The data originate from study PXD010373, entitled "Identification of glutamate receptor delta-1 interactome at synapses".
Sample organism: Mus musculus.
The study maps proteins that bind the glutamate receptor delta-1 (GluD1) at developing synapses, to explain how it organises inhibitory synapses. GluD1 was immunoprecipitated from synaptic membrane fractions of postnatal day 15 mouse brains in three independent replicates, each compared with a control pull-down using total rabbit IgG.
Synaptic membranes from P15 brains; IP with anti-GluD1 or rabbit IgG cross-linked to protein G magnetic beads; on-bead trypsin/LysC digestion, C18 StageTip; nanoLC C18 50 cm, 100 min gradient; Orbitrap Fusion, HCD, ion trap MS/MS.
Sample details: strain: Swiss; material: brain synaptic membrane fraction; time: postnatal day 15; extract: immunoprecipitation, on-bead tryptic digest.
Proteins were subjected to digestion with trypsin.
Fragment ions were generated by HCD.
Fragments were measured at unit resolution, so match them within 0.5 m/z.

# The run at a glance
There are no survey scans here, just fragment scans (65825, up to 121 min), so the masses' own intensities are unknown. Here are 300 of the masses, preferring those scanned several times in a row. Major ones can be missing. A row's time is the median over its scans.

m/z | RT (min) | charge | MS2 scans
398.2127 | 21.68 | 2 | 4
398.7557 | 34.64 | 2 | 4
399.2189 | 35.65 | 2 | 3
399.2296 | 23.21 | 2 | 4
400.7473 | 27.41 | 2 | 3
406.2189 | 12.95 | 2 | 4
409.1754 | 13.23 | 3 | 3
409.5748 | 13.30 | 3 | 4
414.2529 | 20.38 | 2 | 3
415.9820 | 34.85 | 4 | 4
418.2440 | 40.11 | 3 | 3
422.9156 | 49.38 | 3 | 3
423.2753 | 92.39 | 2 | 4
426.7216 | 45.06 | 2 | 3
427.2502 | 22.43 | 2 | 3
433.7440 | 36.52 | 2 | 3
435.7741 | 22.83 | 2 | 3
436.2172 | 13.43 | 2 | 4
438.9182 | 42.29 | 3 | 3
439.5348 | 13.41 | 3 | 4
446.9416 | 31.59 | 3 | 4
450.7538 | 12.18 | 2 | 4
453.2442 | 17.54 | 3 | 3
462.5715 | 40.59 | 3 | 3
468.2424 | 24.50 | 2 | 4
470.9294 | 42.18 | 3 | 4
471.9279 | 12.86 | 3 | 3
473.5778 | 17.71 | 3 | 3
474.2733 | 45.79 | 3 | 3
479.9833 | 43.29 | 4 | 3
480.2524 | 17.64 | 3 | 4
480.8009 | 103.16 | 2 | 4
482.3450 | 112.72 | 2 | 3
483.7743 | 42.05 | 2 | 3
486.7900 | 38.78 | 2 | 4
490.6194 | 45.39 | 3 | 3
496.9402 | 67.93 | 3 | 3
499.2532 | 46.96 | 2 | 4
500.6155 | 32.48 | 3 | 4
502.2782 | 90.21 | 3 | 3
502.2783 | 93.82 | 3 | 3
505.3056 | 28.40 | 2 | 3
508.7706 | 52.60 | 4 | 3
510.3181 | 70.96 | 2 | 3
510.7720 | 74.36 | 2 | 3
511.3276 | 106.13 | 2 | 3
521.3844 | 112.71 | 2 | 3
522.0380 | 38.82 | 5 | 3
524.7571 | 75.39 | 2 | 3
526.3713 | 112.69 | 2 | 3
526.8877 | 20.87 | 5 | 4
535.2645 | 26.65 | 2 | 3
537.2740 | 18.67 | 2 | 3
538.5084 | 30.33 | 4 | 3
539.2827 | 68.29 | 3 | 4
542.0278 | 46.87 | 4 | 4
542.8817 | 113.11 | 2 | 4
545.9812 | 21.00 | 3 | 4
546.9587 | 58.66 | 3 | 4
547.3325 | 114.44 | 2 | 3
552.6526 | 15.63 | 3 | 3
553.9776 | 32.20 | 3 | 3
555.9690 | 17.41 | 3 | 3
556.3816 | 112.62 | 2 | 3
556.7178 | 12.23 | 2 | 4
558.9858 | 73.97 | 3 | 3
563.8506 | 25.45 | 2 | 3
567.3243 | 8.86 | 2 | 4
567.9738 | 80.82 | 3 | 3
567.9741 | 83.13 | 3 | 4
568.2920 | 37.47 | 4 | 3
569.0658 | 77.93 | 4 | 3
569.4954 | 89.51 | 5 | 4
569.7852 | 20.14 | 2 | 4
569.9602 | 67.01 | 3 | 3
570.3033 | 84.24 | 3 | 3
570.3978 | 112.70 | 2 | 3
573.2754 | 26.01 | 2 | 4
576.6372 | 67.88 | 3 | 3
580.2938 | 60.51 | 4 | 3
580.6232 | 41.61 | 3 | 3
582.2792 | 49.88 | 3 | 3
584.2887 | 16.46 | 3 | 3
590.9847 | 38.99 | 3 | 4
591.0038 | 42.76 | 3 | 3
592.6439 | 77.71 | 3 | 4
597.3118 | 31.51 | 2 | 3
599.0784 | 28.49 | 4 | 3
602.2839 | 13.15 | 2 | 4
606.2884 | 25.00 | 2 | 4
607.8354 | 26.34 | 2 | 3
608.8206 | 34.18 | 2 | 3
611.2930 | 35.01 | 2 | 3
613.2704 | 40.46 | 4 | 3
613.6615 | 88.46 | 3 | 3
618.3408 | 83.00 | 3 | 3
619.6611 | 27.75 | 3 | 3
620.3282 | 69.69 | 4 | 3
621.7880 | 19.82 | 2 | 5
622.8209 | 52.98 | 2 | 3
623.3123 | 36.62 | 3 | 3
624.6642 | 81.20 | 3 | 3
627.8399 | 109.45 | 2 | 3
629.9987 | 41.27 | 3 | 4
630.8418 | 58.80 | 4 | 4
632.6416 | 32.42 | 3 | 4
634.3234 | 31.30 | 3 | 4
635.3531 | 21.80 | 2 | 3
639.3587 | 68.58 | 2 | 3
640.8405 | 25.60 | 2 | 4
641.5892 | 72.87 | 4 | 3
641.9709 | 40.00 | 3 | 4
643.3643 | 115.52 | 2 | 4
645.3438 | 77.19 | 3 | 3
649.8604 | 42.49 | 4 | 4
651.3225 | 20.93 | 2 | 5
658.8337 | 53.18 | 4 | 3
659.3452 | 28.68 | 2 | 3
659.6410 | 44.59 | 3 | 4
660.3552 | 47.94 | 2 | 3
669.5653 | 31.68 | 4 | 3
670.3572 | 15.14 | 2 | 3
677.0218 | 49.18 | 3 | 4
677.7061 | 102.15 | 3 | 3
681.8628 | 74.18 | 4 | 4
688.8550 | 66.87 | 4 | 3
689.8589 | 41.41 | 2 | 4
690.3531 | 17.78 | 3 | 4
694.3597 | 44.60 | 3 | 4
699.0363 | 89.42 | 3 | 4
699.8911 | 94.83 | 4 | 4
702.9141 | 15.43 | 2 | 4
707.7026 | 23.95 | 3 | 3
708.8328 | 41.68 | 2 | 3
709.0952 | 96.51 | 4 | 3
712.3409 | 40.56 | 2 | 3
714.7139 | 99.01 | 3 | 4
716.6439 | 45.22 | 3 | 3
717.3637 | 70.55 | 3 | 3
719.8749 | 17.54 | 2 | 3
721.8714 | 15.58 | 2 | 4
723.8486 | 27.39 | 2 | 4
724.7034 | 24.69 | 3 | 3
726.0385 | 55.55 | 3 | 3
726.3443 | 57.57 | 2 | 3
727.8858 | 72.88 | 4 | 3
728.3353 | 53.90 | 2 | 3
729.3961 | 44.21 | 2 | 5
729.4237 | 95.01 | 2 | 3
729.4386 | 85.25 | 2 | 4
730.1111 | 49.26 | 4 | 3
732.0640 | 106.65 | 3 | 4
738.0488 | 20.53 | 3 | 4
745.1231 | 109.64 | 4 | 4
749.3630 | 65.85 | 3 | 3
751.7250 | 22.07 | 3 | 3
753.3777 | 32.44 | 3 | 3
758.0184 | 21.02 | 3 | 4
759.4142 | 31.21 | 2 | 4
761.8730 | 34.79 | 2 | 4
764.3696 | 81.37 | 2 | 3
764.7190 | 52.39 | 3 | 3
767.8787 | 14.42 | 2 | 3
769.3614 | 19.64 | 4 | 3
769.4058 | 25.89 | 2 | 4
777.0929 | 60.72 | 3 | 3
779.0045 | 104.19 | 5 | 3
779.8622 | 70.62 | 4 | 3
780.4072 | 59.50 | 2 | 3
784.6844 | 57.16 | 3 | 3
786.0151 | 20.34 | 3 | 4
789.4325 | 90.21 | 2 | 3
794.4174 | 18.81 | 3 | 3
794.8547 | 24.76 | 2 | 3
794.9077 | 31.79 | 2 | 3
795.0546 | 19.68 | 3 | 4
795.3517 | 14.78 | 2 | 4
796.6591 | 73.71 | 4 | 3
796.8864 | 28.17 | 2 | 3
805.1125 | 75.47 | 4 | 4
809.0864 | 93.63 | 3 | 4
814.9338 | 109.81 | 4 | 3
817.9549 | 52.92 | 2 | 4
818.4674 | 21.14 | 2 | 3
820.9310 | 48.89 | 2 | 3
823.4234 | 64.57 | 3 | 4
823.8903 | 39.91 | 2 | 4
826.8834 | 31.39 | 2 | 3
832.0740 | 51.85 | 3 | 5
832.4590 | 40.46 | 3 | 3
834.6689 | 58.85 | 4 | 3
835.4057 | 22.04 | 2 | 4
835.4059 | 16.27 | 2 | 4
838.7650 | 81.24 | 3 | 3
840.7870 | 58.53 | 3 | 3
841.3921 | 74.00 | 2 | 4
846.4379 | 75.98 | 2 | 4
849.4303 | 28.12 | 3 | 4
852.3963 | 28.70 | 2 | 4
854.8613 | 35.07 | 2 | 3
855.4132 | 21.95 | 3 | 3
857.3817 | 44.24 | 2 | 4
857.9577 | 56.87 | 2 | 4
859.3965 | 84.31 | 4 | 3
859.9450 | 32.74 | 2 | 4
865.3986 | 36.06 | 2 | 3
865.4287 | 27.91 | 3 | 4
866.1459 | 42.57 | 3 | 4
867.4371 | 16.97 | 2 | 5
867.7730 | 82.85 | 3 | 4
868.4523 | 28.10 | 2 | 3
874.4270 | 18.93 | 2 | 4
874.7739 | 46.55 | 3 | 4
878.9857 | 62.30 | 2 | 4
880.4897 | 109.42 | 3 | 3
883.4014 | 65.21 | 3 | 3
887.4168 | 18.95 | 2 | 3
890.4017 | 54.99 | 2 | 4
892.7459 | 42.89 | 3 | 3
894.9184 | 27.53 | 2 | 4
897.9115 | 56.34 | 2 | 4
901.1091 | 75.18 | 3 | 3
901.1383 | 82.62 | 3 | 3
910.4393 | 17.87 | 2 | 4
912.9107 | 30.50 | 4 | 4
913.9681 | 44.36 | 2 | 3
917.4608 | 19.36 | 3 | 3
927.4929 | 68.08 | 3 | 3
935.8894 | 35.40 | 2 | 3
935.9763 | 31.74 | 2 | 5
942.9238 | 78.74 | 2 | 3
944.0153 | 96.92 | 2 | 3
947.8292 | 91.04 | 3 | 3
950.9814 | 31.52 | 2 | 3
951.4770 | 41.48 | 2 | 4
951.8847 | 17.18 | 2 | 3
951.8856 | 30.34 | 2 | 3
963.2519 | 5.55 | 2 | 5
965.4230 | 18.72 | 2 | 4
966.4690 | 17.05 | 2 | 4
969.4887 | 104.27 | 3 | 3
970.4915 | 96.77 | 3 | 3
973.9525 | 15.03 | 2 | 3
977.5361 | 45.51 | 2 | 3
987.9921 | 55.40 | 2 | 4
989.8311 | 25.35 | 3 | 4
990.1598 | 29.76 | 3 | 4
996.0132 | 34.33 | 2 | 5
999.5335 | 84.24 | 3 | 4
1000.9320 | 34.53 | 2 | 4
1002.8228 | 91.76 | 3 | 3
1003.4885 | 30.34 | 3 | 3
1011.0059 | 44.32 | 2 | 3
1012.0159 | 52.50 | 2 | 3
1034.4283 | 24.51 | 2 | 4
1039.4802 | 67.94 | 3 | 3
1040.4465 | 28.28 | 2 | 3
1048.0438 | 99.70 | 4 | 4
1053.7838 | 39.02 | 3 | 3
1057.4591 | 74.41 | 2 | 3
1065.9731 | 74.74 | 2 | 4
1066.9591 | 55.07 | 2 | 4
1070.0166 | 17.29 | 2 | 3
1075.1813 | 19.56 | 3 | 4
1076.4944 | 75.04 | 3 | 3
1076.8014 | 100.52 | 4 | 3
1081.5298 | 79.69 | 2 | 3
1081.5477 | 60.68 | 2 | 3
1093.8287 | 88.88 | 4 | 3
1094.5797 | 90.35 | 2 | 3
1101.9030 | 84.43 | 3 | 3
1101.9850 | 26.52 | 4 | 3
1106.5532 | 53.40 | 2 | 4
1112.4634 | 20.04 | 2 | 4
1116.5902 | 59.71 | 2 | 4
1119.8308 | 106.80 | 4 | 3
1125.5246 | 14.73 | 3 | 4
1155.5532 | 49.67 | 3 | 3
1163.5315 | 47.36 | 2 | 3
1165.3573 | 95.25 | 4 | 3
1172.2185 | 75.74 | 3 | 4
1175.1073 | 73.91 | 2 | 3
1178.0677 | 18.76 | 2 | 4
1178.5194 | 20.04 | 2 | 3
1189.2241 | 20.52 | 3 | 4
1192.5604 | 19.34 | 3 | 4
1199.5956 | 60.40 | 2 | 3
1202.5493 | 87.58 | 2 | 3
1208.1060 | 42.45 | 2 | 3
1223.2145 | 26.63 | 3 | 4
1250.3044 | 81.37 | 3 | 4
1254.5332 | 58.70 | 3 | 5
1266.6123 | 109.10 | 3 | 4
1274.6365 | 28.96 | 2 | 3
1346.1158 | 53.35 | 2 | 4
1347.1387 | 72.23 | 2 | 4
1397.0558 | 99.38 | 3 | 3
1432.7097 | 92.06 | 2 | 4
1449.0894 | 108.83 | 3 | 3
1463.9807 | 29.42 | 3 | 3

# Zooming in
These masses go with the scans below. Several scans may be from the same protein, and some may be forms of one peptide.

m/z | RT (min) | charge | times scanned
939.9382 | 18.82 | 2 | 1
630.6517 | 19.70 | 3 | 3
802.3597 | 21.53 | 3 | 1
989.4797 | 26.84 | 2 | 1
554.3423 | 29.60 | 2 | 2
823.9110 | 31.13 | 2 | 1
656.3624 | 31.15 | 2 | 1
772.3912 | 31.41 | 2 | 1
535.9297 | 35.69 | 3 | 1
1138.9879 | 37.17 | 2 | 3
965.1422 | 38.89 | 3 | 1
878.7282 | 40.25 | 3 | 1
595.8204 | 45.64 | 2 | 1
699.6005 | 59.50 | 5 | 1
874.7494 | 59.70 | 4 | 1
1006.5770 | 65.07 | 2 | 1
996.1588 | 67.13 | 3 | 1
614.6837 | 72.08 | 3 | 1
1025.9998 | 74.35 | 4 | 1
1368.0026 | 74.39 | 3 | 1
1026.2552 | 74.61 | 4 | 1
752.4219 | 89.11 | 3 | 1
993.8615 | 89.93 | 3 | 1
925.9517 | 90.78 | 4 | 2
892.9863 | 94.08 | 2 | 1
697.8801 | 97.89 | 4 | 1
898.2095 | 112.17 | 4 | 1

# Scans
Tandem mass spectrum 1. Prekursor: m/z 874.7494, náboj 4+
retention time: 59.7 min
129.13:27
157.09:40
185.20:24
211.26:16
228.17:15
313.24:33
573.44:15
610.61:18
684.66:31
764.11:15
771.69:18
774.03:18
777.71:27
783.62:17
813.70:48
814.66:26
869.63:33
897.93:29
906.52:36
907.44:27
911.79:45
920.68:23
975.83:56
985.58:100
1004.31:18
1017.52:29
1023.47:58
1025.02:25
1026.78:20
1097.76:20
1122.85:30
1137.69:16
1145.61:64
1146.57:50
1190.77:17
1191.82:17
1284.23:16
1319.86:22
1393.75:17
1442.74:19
Peak assignments: 1145.61 is y11 | 975.83 is b19^2 | 1146.57 is y11 13C | 813.70 is b16^2 | 911.79 is b18^2 | 157.09 is y1-18 | 313.24 is a3 | 869.63 is precursor-18^4 | 684.66 is b20^3 | 1017.52 is b20-18^2 or b20-17^2 | 129.13 is a1 | 1442.74 is y14 | 610.61 is b12^2 | 1191.82 is a12 | 783.62 is b23^3 | 1137.69 is y22^2 | 211.26 is b2-17 | 573.44 is y11^2 | 764.11 is b15^2 | 228.17 is b2
Match: RALSSAGPIPIRPPIVPVKTPTVPDSPGYVGPTR picked at isotope +3
Confidence: low, 60%
Runners-up: anything else [low, 40%]

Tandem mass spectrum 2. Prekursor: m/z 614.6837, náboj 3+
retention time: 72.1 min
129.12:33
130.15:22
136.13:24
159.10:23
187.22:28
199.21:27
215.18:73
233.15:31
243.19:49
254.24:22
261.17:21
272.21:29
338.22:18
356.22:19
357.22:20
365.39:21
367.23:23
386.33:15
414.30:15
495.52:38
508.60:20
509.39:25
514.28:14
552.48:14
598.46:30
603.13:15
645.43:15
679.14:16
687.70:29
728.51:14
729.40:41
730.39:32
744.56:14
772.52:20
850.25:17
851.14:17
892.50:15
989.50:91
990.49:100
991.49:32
Peak assignments: 989.50 is y8 | 215.18 is a2 | 243.19 is b2 | 729.40 is y6 | 495.52 is y8^2 | 687.70 is y12^2 | 136.13 is immonium Y | 365.39 is y6^2 | 357.22 is y3-18 | 356.22 is b3 | 338.22 is b3-18 | 892.50 is y7
Match: ELLLGLTLPYPEKEAR
Confidence: fairly high, 90%

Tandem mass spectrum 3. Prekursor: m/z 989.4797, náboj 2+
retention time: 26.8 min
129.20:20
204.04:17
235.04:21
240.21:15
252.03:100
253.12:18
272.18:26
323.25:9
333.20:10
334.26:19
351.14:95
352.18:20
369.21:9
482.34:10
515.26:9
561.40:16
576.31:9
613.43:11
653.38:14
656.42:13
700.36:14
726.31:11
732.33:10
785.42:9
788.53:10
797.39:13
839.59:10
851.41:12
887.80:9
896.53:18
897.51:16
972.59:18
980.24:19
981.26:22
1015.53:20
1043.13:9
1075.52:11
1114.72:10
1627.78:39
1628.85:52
Peak assignments: 252.03 is b2 | 351.14 is b3 | 1627.78 is y14 | 981.26 is precursor-17^2 | 235.04 is b2-17 | 352.18 is b3 13C | 334.26 is b3-17 | 980.24 is precursor-18^2 | 851.41 is b15^2 | 732.33 is y6 | 333.20 is b3-18 | 515.26 is y4-18 | 323.25 is a3
Match: NHVPEQELEAVAQQKEE
Confidence: fairly high, 90%

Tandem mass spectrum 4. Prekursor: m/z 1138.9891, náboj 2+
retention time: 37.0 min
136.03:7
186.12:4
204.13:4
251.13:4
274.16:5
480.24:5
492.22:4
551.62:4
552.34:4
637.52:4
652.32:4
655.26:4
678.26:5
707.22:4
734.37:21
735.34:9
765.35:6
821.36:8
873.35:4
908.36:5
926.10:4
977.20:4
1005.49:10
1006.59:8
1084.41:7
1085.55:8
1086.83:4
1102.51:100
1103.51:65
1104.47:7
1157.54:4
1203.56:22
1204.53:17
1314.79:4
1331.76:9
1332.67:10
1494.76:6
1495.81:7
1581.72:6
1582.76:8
Peak assignments: 1102.51 is y11 | 1103.51 is y11 13C | 1203.56 is y12 | 734.37 is y7 | 1204.53 is y12 13C | 1005.49 is y10 | 1331.76 is y13 | 735.34 is y7 13C | 821.36 is y8 | 1006.59 is y10 13C | 1085.55 is y11-17 | 136.03 is immonium Y | 1495.81 is y14 13C | 1084.41 is y11-18 | 1494.76 is y14 | 765.35 is b7-18 | 1581.72 is y15 | 678.26 is b6-18 | 908.36 is y9 | 492.22 is b5-18 | 1157.54 is b10-18
Match: GSDYSWSYQTPPSSPSSSNSR
Confidence: high, 99%

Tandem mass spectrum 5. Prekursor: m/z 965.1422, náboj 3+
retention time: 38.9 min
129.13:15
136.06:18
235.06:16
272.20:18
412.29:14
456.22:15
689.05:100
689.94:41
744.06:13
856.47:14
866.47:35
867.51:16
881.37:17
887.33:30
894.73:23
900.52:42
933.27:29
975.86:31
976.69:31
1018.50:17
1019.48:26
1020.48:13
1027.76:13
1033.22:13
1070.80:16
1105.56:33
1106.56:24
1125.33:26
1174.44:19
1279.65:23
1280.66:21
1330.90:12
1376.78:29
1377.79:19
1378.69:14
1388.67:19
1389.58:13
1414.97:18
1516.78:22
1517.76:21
Peak assignments: 689.05 is y13^2 | 866.47 is y8 | 1105.56 is b11 | 1376.78 is y13 | 1106.56 is b11 13C | 1279.65 is y12 | 894.73 is y17^2 | 1516.78 is b15 | 1280.66 is y12 13C | 1517.76 is b15 13C | 1377.79 is y13 13C | 1388.67 is b14 | 1018.50 is b10 | 867.51 is y8 13C | 456.22 is y4 | 129.13 is a1 | 1389.58 is b14 13C | 744.06 is y14-18^2
Match: RSFLGSPAAMSPADQPPSTQPLAEGSHR picked at isotope +1
Confidence: fairly high, 90%

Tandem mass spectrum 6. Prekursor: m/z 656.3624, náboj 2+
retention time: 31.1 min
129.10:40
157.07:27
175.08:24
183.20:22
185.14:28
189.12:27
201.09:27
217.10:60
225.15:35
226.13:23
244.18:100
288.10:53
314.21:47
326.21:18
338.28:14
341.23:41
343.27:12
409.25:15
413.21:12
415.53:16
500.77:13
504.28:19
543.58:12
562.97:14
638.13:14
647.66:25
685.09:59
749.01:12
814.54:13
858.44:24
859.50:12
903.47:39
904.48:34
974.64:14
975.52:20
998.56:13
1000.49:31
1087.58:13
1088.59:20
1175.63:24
Peak assignments: 903.47 is y8 | 225.15 is b2 | 157.07 is y1-18 | 647.66 is precursor-18^2 | 175.08 is y1 | 409.25 is b4 | 974.64 is y9 | 338.28 is b3 | 1087.58 is y10
Match: HSLAPNVVAFTR
Confidence: fairly high, 90%

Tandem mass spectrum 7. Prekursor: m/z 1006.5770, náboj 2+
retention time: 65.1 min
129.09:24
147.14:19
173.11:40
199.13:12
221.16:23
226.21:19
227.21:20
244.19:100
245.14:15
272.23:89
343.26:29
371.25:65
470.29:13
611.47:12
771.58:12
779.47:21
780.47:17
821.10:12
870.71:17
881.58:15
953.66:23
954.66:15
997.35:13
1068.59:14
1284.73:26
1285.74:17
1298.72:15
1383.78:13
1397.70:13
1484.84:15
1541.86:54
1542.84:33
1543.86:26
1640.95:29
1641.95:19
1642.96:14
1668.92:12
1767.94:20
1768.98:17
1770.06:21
Peak assignments: 244.19 is y2 | 371.25 is b3 | 1541.86 is b14 | 1542.84 is b14 13C | 343.26 is a3 | 1640.95 is b15 | 1284.73 is y12-17 | 129.09 is y1-18 | 953.66 is b8 | 226.21 is y2-18 | 147.14 is y1 | 1641.95 is y15 | 1285.74 is y12-17 13C | 954.66 is b8 13C | 1642.96 is y15 13C | 1068.59 is b9 | 1383.78 is b12 | 997.35 is precursor-18^2 | 771.58 is b14^2 | 611.47 is y6-18 | 821.10 is b15^2
Match: TRLLVKNQDITTASVQPK
Confidence: fairly high, 90%
Runners-up: TAVVVGTVTDDVRILEVPK picked at isotope +1 [very low, 5%]
More than one peptide fits the precursor and some of the fragments.

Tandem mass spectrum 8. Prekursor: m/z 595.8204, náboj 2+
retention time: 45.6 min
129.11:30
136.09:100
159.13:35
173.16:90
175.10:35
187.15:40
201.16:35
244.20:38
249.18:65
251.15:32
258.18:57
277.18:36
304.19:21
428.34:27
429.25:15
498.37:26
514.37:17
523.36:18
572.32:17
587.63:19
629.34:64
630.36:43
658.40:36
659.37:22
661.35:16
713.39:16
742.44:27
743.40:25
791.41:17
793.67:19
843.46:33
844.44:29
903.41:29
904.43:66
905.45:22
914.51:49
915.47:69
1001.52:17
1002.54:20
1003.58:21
Peak assignments: 136.09 is immonium Y | 249.18 is a2 | 629.34 is y5 | 914.51 is y8 | 277.18 is b2 | 175.10 is y1 | 159.13 is immonium W | 843.46 is y7 | 742.44 is y6 | 572.32 is y4
Match: LYATLGPNWR
Confidence: high, 99%

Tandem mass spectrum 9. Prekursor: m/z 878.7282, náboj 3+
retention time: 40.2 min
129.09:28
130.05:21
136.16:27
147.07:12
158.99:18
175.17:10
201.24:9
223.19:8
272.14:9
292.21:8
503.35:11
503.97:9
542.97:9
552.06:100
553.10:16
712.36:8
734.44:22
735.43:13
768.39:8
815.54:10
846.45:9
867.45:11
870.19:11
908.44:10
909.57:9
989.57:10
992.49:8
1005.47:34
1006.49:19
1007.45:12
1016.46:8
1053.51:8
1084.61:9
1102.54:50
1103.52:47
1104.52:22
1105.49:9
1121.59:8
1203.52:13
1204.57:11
Peak assignments: 552.06 is y11^2 | 1102.54 is y11 | 1005.47 is y10 | 136.16 is immonium Y | 734.44 is y7 | 1006.49 is y10 13C | 158.99 is immonium W | 735.43 is y7 13C | 1203.52 is y12 or y22^2 | 503.35 is y10^2 | 175.17 is y1 | 908.44 is y9 | 1084.61 is y11-18 | 201.24 is a2
Match: DLKGSDYSWSYQTPPSSPSSSNSR picked at isotope +1
Confidence: medium, 75%
Runners-up: DLKGSDYSWSYQTPPSSPSSSN(deam)SR [very low, 5%]; DLKGSDYSWSYQ(deam)TPPSSPSSSNSR [very low, 5%]
A deamidated peptide is hard to tell from a heavier isotope of the unmodified one.

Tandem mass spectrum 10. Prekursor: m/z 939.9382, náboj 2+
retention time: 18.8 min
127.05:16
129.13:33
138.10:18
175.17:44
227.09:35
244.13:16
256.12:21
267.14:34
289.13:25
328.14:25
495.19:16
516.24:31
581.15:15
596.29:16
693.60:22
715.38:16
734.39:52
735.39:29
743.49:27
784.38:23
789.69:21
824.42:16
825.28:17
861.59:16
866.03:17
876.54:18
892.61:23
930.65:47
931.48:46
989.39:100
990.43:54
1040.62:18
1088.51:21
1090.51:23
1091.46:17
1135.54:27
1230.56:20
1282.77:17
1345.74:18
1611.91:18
Peak assignments: 930.65 is precursor-18^2 | 175.17 is y1 | 267.14 is b2 | 516.24 is y4 | 743.49 is b6 | 1135.54 is y10 | 1611.91 is y14 | 1282.77 is y11 | 596.29 is b5 | 715.38 is y6
Match: HEEEAFTAFTAKPEDR picked at isotope +1
Confidence: fairly high, 90%

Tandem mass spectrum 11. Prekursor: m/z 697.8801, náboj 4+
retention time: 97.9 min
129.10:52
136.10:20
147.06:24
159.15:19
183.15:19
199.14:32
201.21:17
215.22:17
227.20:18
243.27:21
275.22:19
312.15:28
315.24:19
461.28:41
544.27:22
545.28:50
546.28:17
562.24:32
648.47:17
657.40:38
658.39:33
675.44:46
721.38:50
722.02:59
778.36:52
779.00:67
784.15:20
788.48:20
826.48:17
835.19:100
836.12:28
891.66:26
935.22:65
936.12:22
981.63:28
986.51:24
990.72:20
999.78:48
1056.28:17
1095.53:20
Peak assignments: 835.19 is y13^2 | 935.22 is y15^2 | 129.10 is y1-18 | 778.36 is y12^2 or b14^2 | 545.28 is b5-17 | 721.38 is y11^2 or b13^2 | 999.78 is y16^2 | 675.44 is b6 | 461.28 is y3 | 657.40 is b6-18 | 562.24 is b5 | 891.66 is y14^2 | 147.06 is y1 | 986.51 is b9-18 | 544.27 is b5-18 | 788.48 is b7 | 990.72 is y16-18^2 | 159.15 is immonium W | 275.22 is y2 | 546.28 is b5-17 13C | 1056.28 is y17^2
Match: QFTNALLESLINPLQERIEDWKK picked at isotope +3
Confidence: high, 99%

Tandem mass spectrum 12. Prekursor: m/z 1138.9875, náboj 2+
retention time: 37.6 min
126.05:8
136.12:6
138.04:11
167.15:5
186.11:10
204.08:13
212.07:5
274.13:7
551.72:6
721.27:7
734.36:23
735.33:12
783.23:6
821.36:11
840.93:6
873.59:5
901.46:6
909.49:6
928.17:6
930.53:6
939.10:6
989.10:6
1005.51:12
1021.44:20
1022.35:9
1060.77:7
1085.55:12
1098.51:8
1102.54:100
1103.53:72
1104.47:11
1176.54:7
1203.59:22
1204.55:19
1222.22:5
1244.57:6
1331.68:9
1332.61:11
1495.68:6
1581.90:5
Same precursor as scan 4. The peaks in common include scan 4's y7, y8, y10, y11, y12, y13 and y15.
Peak assignments: 1102.54 is y11 | 1103.53 is y11 13C | 734.36 is y7 | 1203.59 is y12 | 1204.55 is y12 13C | 1085.55 is y11-17 | 1005.51 is y10 | 735.33 is y7 13C | 821.36 is y8 | 1331.68 is y13 | 783.23 is b7 | 551.72 is y11^2 | 136.12 is immonium Y | 1244.57 is a11 | 1581.90 is y15
Match: GSDYSWSYQTPPSSPSSSNSR
Confidence: fairly high, 90%

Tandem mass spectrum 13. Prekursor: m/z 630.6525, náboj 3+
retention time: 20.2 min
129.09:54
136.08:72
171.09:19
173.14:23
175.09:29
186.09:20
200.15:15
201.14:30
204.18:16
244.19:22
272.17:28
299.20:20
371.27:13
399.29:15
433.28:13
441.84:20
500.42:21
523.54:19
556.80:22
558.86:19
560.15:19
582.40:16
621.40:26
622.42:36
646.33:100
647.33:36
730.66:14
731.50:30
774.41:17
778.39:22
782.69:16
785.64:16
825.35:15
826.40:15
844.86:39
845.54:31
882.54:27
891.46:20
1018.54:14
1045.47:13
Peak assignments: 646.33 is b5 | 622.42 is b10^2 | 175.09 is y1 | 272.17 is b2 | 244.19 is a2 | 560.15 is y5 | 558.86 is y10^2 | 171.09 is b1 | 774.41 is b6 | 785.64 is b13-18^2
Match: (ac)-QTMDKQNLLESTRGAR
Confidence: fairly high, 90%

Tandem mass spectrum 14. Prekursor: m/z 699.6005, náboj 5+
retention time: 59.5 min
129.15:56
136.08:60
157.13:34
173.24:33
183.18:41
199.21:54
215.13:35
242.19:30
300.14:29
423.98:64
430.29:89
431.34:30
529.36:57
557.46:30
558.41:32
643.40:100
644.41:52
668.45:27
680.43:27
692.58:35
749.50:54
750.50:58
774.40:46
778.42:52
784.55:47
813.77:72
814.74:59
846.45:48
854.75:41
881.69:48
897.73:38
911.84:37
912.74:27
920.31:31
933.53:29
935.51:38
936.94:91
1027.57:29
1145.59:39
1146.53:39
Peak assignments: 643.40 is b7 | 430.29 is y4 | 813.77 is b16^2 | 423.98 is y8^2 | 136.08 is immonium Y | 750.50 is b22^3 | 529.36 is y5 | 129.15 is a1 | 749.50 is y7 | 644.41 is b7 13C | 846.45 is y8 | 1145.59 is y11 | 911.84 is b18^2 | 692.58 is y6 | 157.13 is y1-18 | 431.34 is y4 13C | 933.53 is y9
Match: RALSSAGPIPIRPPIVPVKTPTVPDSPGYVGPTR picked at isotope +1
Confidence: fairly high, 90%

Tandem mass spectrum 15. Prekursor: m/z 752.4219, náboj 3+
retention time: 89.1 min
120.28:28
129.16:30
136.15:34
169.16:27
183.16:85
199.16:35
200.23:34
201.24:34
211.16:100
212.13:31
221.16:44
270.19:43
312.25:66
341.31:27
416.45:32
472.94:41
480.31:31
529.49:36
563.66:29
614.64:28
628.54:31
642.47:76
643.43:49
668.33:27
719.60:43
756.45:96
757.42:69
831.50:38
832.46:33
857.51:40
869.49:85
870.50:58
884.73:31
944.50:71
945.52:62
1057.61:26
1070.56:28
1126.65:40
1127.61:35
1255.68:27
Peak assignments: 756.45 is y6 | 869.49 is y7 | 642.47 is y5 | 944.50 is b8 | 870.50 is y7 13C | 270.19 is b2 | 472.94 is b8^2 | 831.50 is b7 | 529.49 is b9^2 | 416.45 is b7^2 | 120.28 is immonium F | 1255.68 is b11-18 | 1057.61 is b9
Match: LRQFTNALLESLINPLQER
Confidence: fairly high, 90%

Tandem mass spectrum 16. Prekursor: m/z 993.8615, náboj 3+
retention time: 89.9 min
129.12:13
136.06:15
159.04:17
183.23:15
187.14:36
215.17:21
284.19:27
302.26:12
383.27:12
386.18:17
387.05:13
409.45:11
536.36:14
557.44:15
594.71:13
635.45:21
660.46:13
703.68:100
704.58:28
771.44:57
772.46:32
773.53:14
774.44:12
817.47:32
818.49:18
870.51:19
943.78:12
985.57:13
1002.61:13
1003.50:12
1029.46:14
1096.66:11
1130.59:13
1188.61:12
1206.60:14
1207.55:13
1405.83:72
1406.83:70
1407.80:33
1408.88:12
Peak assignments: 703.68 is y13^2 | 1405.83 is y13 | 1406.83 is y13 13C | 771.44 is y7 | 187.14 is a2 | 772.46 is y7 13C | 284.19 is b3-18 | 215.17 is b2 | 870.51 is y8 | 386.18 is y7^2 | 1206.60 is b12 | 660.46 is b13^2 | 1207.55 is b12 13C | 1188.61 is b12-18 or y23-18^2 | 383.27 is b4-18 | 302.26 is b3 | 1096.66 is y10 | 409.45 is y3
Match: TLSVQGESMDSALAAIPPDLLVPPAPHPR
Confidence: fairly high, 90%

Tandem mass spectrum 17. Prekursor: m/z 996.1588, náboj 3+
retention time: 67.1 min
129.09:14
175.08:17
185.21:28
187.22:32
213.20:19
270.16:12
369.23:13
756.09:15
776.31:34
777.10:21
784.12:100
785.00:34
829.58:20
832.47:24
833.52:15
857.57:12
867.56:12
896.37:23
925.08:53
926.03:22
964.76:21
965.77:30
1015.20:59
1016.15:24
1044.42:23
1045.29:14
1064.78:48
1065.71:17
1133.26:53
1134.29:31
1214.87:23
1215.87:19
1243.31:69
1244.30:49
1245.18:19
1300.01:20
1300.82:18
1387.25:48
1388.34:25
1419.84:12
Peak assignments: 784.12 is y14^2 | 1243.31 is y22^2 | 1015.20 is y18^2 | 1133.26 is y20^2 | 925.08 is y25^3 | 1064.78 is y19^2 | 965.77 is y17^2 | 185.21 is a2 | 832.47 is y8 | 1214.87 is y21^2 | 1300.01 is y23^2 | 213.20 is b2 | 175.08 is y1 | 833.52 is y8 13C | 756.09 is y20^3 | 369.23 is b4-18 | 857.57 is b8
Match: VLSSLGYHVVTFDYRGWGDSVGTPSER picked at isotope +2
Confidence: fairly high, 90%

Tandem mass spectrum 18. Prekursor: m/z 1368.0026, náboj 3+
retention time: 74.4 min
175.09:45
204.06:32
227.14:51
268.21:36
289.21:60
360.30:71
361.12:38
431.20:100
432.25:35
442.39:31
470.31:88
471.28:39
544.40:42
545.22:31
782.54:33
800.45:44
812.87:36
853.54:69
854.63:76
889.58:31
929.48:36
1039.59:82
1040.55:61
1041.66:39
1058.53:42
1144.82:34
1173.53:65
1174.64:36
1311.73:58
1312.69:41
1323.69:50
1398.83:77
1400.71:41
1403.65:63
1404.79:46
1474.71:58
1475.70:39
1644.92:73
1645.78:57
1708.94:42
Peak assignments: 431.20 is y4 | 470.31 is b4 | 1039.59 is b9 | 1398.83 is b13 | 1644.92 is y15 | 360.30 is y3 | 853.54 is b8 | 1173.53 is y10 | 1403.65 is y12 | 1040.55 is b9 13C | 289.21 is y2 | 1474.71 is y13 | 1311.73 is b12 | 1645.78 is y15 13C | 1404.79 is y12 13C | 175.09 is y1 | 800.45 is y7 | 544.40 is y5 | 1058.53 is y9 | 1312.69 is b12 13C | 1400.71 is b29^2 | 1475.70 is y13 13C | 929.48 is y8 | 812.87 is b15^2 | 1174.64 is y10 13C | 432.25 is y4 13C | 782.54 is b7
Match: RLSLPNTAWGSQSPEVASYGGGAAVGLATEDEEQQLAANR picked at isotope +1
Confidence: high, 98%

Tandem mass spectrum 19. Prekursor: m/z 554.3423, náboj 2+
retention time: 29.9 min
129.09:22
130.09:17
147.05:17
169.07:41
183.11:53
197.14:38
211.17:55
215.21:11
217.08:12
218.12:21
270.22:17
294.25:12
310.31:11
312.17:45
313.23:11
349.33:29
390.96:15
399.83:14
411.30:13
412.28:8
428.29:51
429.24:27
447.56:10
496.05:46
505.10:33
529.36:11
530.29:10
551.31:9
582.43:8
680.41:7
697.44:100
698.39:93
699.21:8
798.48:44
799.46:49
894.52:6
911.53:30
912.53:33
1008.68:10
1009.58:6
Peak assignments: 697.44 is y7 | 428.29 is y4 | 798.48 is y8 | 169.07 is a2 | 197.14 is b2 | 505.10 is y10^2 | 911.53 is y9 | 349.33 is y7^2 | 129.09 is y1-18 | 218.12 is y2 | 147.05 is y1 | 390.96 is y8-18^2 | 399.83 is y8^2 | 411.30 is b4 | 529.36 is y5 | 310.31 is b3 | 1008.68 is y10 | 551.31 is a6 | 582.43 is y6-18 | 894.52 is y9-17 | 1009.58 is y10 13C
Match: VPLTPATPIAK
Confidence: high, 99%

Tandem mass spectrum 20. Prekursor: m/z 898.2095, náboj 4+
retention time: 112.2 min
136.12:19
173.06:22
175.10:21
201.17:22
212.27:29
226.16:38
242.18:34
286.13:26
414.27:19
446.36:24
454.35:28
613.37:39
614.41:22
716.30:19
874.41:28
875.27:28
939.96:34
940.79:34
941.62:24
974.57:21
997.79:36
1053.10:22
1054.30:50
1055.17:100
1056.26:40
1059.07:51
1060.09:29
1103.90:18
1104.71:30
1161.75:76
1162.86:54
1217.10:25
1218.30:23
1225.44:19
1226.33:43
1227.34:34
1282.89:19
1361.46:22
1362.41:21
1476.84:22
Peak assignments: 1161.75 is y19^2 | 1059.07 is b19^2 or y27^3 | 1054.30 is y17^2 | 997.79 is y16^2 | 939.96 is y15^2 | 874.41 is y14^2 | 286.13 is b3 | 1217.10 is y20-17^2 or y20-18^2 | 173.06 is b2 | 1361.46 is y23^2 | 175.10 is y1 | 1225.44 is y20^2 | 136.12 is immonium Y | 414.27 is b4 | 1103.90 is y18^2
Match: GDLQPQLDSALQDVNDMYLLLEETEKQAVRR picked at isotope +2
Confidence: fairly high, 85%
Runners-up: anything else [very low, 15%]

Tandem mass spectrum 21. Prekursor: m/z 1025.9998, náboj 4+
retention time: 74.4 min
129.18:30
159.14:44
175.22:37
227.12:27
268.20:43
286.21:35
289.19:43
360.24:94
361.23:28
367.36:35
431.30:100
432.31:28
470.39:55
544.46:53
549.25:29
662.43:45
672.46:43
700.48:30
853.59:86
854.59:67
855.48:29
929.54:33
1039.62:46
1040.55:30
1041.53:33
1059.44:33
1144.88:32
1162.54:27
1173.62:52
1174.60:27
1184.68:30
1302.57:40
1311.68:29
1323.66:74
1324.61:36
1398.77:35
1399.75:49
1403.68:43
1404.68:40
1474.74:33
Peak assignments: 431.30 is y4 | 360.24 is y3 | 853.59 is b8 | 470.39 is b4 | 544.46 is y5 | 1173.62 is y10 | 1039.62 is b9 | 159.14 is immonium W | 672.46 is y6 | 1403.68 is y12 | 289.19 is y2 | 1404.68 is y12 13C | 1302.57 is y11 | 175.22 is y1 | 1398.77 is b13 | 929.54 is y8 | 1041.53 is y9-17 | 1474.74 is y13 | 129.18 is a1 | 1311.68 is b12 | 361.23 is y3 13C | 432.31 is y4 13C | 1174.60 is y10 13C
Match: RLSLPNTAWGSQSPEVASYGGGAAVGLATEDEEQQLAANR
Confidence: fairly high, 90%

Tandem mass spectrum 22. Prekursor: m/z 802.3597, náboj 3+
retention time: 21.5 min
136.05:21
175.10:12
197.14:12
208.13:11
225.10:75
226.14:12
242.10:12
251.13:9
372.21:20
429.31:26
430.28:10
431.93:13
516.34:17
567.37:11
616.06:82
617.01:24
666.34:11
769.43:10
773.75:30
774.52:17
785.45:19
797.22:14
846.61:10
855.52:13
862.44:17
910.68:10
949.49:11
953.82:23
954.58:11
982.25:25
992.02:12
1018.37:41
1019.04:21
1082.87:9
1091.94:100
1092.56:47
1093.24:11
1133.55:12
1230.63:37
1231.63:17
Against scan 4, the neutral mass is about 128.09 Da heavier. Shifted by that mass: that scan's y7 to 862.44 (y8 here), y8 to 949.49 (y9 here), y10 to 1133.55 (y11 here), y11 to 1230.63 (y12 here).
Peak assignments: 616.06 is y12^2 | 1230.63 is y12 | 136.05 is immonium Y | 372.21 is y3-18 | 862.44 is y8 | 1231.63 is y12 13C | 855.52 is y16^2 or b16-18^2 | 431.93 is y8^2 | 242.10 is b3-18 | 1133.55 is y11 | 992.02 is y18^2 | 666.34 is y13^2 | 567.37 is y11^2 | 949.49 is y9 | 846.61 is y16-18^2
Match: GSDYSWSYQTPPSSPSSSNSRK
Confidence: fairly high, 90%

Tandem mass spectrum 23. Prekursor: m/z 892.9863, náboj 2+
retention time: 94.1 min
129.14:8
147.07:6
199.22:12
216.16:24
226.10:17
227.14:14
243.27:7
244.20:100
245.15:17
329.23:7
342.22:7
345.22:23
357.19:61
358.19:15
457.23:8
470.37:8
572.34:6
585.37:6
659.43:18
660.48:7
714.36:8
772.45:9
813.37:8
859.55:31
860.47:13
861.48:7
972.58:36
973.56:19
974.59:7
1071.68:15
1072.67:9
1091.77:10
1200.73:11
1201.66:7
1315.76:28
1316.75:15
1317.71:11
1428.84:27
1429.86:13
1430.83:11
Peak assignments: 244.20 is y2 | 357.19 is b3 | 972.58 is y9 | 859.55 is y8 | 1315.76 is y12 | 1428.84 is y13 | 216.16 is a2 | 345.22 is y3 | 973.56 is y9 13C | 659.43 is y6 | 226.10 is b2-18 | 1316.75 is y12 13C | 358.19 is b3 13C | 1071.68 is y10 | 1429.86 is y13 13C | 860.47 is y8 13C | 1200.73 is y11 | 1072.67 is y10 13C | 772.45 is y7 | 813.37 is b7 | 714.36 is b6 | 470.37 is b4 | 129.14 is y1-18 | 329.23 is a3 | 1201.66 is y11 13C | 660.48 is y6 13C | 585.37 is b5 | 147.07 is y1 | 572.34 is y5
Match: NEILDEVISLSQVTPK
Confidence: high, 99%

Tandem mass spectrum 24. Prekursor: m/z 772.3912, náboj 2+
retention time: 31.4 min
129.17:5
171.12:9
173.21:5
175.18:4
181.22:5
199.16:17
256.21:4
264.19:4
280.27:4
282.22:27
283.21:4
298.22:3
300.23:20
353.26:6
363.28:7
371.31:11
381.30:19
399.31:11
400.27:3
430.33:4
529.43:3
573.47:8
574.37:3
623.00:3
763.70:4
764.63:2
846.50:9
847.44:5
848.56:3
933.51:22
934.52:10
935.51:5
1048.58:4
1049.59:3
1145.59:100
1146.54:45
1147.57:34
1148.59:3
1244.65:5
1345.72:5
Peak assignments: 1145.59 is y11 | 1146.54 is y11 13C | 282.22 is b3-18 | 933.51 is y9 | 300.23 is b3 | 381.30 is b4-18 | 199.16 is b2 | 399.31 is b4 | 371.31 is a4 | 934.52 is y9 13C | 846.50 is y8 | 171.12 is a2 | 573.47 is y11^2 | 181.22 is b2-18 | 847.44 is y8 13C | 1345.72 is y13 | 1244.65 is y12 | 430.33 is y4 | 175.18 is y1 | 1048.58 is y10 | 623.00 is y12^2 | 1049.59 is y10 13C | 400.27 is b4 13C | 529.43 is y5
Match: TPTVPDSPGYVGPTR
Confidence: high, 99%

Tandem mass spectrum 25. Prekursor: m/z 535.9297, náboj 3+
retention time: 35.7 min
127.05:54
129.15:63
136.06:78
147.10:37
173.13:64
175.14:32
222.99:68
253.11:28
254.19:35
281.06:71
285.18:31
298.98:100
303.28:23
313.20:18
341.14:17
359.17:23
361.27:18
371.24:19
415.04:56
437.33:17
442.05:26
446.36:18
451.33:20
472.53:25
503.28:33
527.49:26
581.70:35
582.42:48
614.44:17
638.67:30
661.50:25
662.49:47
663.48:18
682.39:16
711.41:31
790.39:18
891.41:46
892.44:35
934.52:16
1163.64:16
Peak assignments: 173.13 is b2 | 891.41 is y7 | 581.70 is y10^2 | 285.18 is y2-18 | 638.67 is y11^2 | 661.50 is y5 | 303.28 is y2 | 313.20 is b4-18 | 446.36 is y7^2 | 790.39 is y6 | 437.33 is y7-18^2
Match: GDGTISAITEKETHF
Confidence: high, 99%

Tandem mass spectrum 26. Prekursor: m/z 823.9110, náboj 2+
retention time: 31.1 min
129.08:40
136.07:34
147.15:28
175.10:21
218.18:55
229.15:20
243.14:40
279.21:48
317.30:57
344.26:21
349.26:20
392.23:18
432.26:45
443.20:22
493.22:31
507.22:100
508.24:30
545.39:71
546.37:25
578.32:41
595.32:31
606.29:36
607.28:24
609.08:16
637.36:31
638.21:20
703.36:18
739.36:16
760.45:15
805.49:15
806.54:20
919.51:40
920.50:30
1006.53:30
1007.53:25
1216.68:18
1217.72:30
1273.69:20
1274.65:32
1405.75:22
Peak assignments: 919.51 is y8 | 243.14 is b2 | 637.36 is y5 | 1006.53 is y9 | 1007.53 is y9 13C | 175.10 is y1 | 1273.69 is y12 | 392.23 is y3-17 | 1216.68 is y11 | 703.36 is y13^2 | 609.08 is y11^2 | 805.49 is y7-17
Match: NQMGPISPGKPMFSR
Confidence: high, 99%

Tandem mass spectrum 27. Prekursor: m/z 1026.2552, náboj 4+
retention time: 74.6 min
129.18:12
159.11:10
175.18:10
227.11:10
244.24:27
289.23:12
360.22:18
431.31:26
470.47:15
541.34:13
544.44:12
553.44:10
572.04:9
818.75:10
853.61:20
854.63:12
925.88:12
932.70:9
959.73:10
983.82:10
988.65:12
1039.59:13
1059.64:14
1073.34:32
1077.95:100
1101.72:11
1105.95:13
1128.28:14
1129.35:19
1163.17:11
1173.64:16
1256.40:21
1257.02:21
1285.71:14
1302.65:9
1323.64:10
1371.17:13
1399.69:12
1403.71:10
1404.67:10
Peak assignments: 431.31 is y4 | 853.61 is b8 | 360.22 is y3 | 1173.64 is y10 | 470.47 is b4 | 1285.71 is y11-17 | 1039.59 is b9 | 544.44 is y5 | 129.18 is a1 | 289.23 is y2 | 854.63 is b8 13C | 1101.72 is y22-18^2 | 1403.71 is y12 | 175.18 is y1 | 159.11 is immonium W | 1404.67 is y12 13C | 1302.65 is y11
Match: RLSLPNTAWGSQSPEVASYGGGAAVGLATEDEEQQLAANR picked at isotope +1
Confidence: fairly high, 90%

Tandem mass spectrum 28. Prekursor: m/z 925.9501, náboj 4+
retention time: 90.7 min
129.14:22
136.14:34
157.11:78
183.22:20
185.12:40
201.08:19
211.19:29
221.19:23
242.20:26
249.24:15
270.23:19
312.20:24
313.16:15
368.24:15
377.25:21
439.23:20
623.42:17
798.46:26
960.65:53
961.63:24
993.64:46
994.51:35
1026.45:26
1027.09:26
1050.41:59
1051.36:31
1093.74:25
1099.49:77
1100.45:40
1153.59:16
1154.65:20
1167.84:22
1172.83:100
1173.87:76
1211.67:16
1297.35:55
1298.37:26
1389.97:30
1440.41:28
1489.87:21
Peak assignments: 1172.83 is y31^3 | 157.11 is a2 | 1099.49 is y29^3 | 1050.41 is y28^3 | 1297.35 is y22^2 | 960.65 is y25^3 | 993.64 is y26^3 | 185.12 is b2 | 136.14 is immonium Y | 1389.97 is y24^2 | 1440.41 is y25^2 | 242.20 is b3 | 1026.45 is y27^3 or b28^3 | 312.20 is y5^2 or b6^2 | 1167.84 is y19^2 | 129.14 is y1-18 | 377.25 is a4 | 1489.87 is y26^2 | 623.42 is y5 or b6 | 1153.59 is y30^3 | 1211.67 is y20^2
Match: ALGYFAVVTGKGNSSESIEAIREYEEEFFQNSK picked at isotope +1
Confidence: very low, 35%
Runners-up: anything else [medium, 65%]

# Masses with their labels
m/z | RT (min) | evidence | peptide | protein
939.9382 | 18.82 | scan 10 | HEEEAFTAFTAKPEDR picked at isotope +1 | Mrps34
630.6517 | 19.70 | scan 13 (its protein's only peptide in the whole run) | (ac)-QTMDKQNLLESTRGAR | Slc30a2 (rests on one peptide)
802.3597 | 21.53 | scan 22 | GSDYSWSYQTPPSSPSSSNSRK | Mtss2
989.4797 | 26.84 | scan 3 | NHVPEQELEAVAQQKEE | Fam120c
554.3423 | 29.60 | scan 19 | VPLTPATPIAK | spg of Streptococcus sp., a contaminant
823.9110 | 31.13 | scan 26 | NQMGPISPGKPMFSR | Fam120c
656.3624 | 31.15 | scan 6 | HSLAPNVVAFTR | Ralgps1
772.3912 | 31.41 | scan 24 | TPTVPDSPGYVGPTR | Mtss2
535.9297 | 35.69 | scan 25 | GDGTISAITEKETHF | Slc6a11
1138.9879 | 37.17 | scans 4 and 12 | GSDYSWSYQTPPSSPSSSNSR | Mtss2
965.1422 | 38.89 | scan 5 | RSFLGSPAAMSPADQPPSTQPLAEGSHR picked at isotope +1 | Camsap1
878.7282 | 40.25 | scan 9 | DLKGSDYSWSYQTPPSSPSSSNSR picked at isotope +1 (uncertain) | Mtss2
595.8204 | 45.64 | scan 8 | LYATLGPNWR | Ralgps1
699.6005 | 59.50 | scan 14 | RALSSAGPIPIRPPIVPVKTPTVPDSPGYVGPTR picked at isotope +1 | Mtss2
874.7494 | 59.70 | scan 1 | RALSSAGPIPIRPPIVPVKTPTVPDSPGYVGPTR picked at isotope +3 (uncertain) | Mtss2, if the peptide is right
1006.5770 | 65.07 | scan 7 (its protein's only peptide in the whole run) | TRLLVKNQDITTASVQPK | Rbm33 (rests on one peptide)
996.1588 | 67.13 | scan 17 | VLSSLGYHVVTFDYRGWGDSVGTPSER picked at isotope +2 | Abhd12
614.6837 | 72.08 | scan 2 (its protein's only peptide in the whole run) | ELLLGLTLPYPEKEAR | Draxin (rests on one peptide)
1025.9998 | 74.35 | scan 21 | RLSLPNTAWGSQSPEVASYGGGAAVGLATEDEEQQLAANR | Mtss2
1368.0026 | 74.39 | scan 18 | RLSLPNTAWGSQSPEVASYGGGAAVGLATEDEEQQLAANR picked at isotope +1 | Mtss2
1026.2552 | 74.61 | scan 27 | RLSLPNTAWGSQSPEVASYGGGAAVGLATEDEEQQLAANR picked at isotope +1 | Mtss2
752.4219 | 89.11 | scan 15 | LRQFTNALLESLINPLQER | Mtss2
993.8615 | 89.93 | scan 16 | TLSVQGESMDSALAAIPPDLLVPPAPHPR | Rimbp2
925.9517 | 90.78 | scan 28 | ALGYFAVVTGKGNSSESIEAIREYEEEFFQNSK picked at isotope +1 (only a guess) | Opa1, if the peptide is right
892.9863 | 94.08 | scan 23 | NEILDEVISLSQVTPK | Opa1
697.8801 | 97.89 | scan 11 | QFTNALLESLINPLQERIEDWKK picked at isotope +3 | Mtss2
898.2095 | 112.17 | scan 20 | GDLQPQLDSALQDVNDMYLLLEETEKQAVRR picked at isotope +2 | Mtss2

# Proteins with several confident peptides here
- Scans 3 and 26: 2 peptides of Constitutive coactivator of PPAR-gamma-like protein 2 (Fam120c, Q8C3F2). These scans cover residues 430-444 and 1075-1091 of its 1091 residues.
- Scans 4, 9, 11, 12, 14, 15, 18, 20, 21, 22, 24 and 27: 9 peptides of Protein MTSS 2 (Mtss2, Q6P9S0). These scans cover residues 92-116, 155-185, 245-269, 539-572 and 600-639 of its 715 residues. Scan 1 may belong here too.
- Scans 6 and 8: 2 peptides of Ras-specific guanine nucleotide-releasing factor RalGPS1 (Ralgps1, A2AR50). These scans cover residues 85-96 and 420-429 of its 585 residues.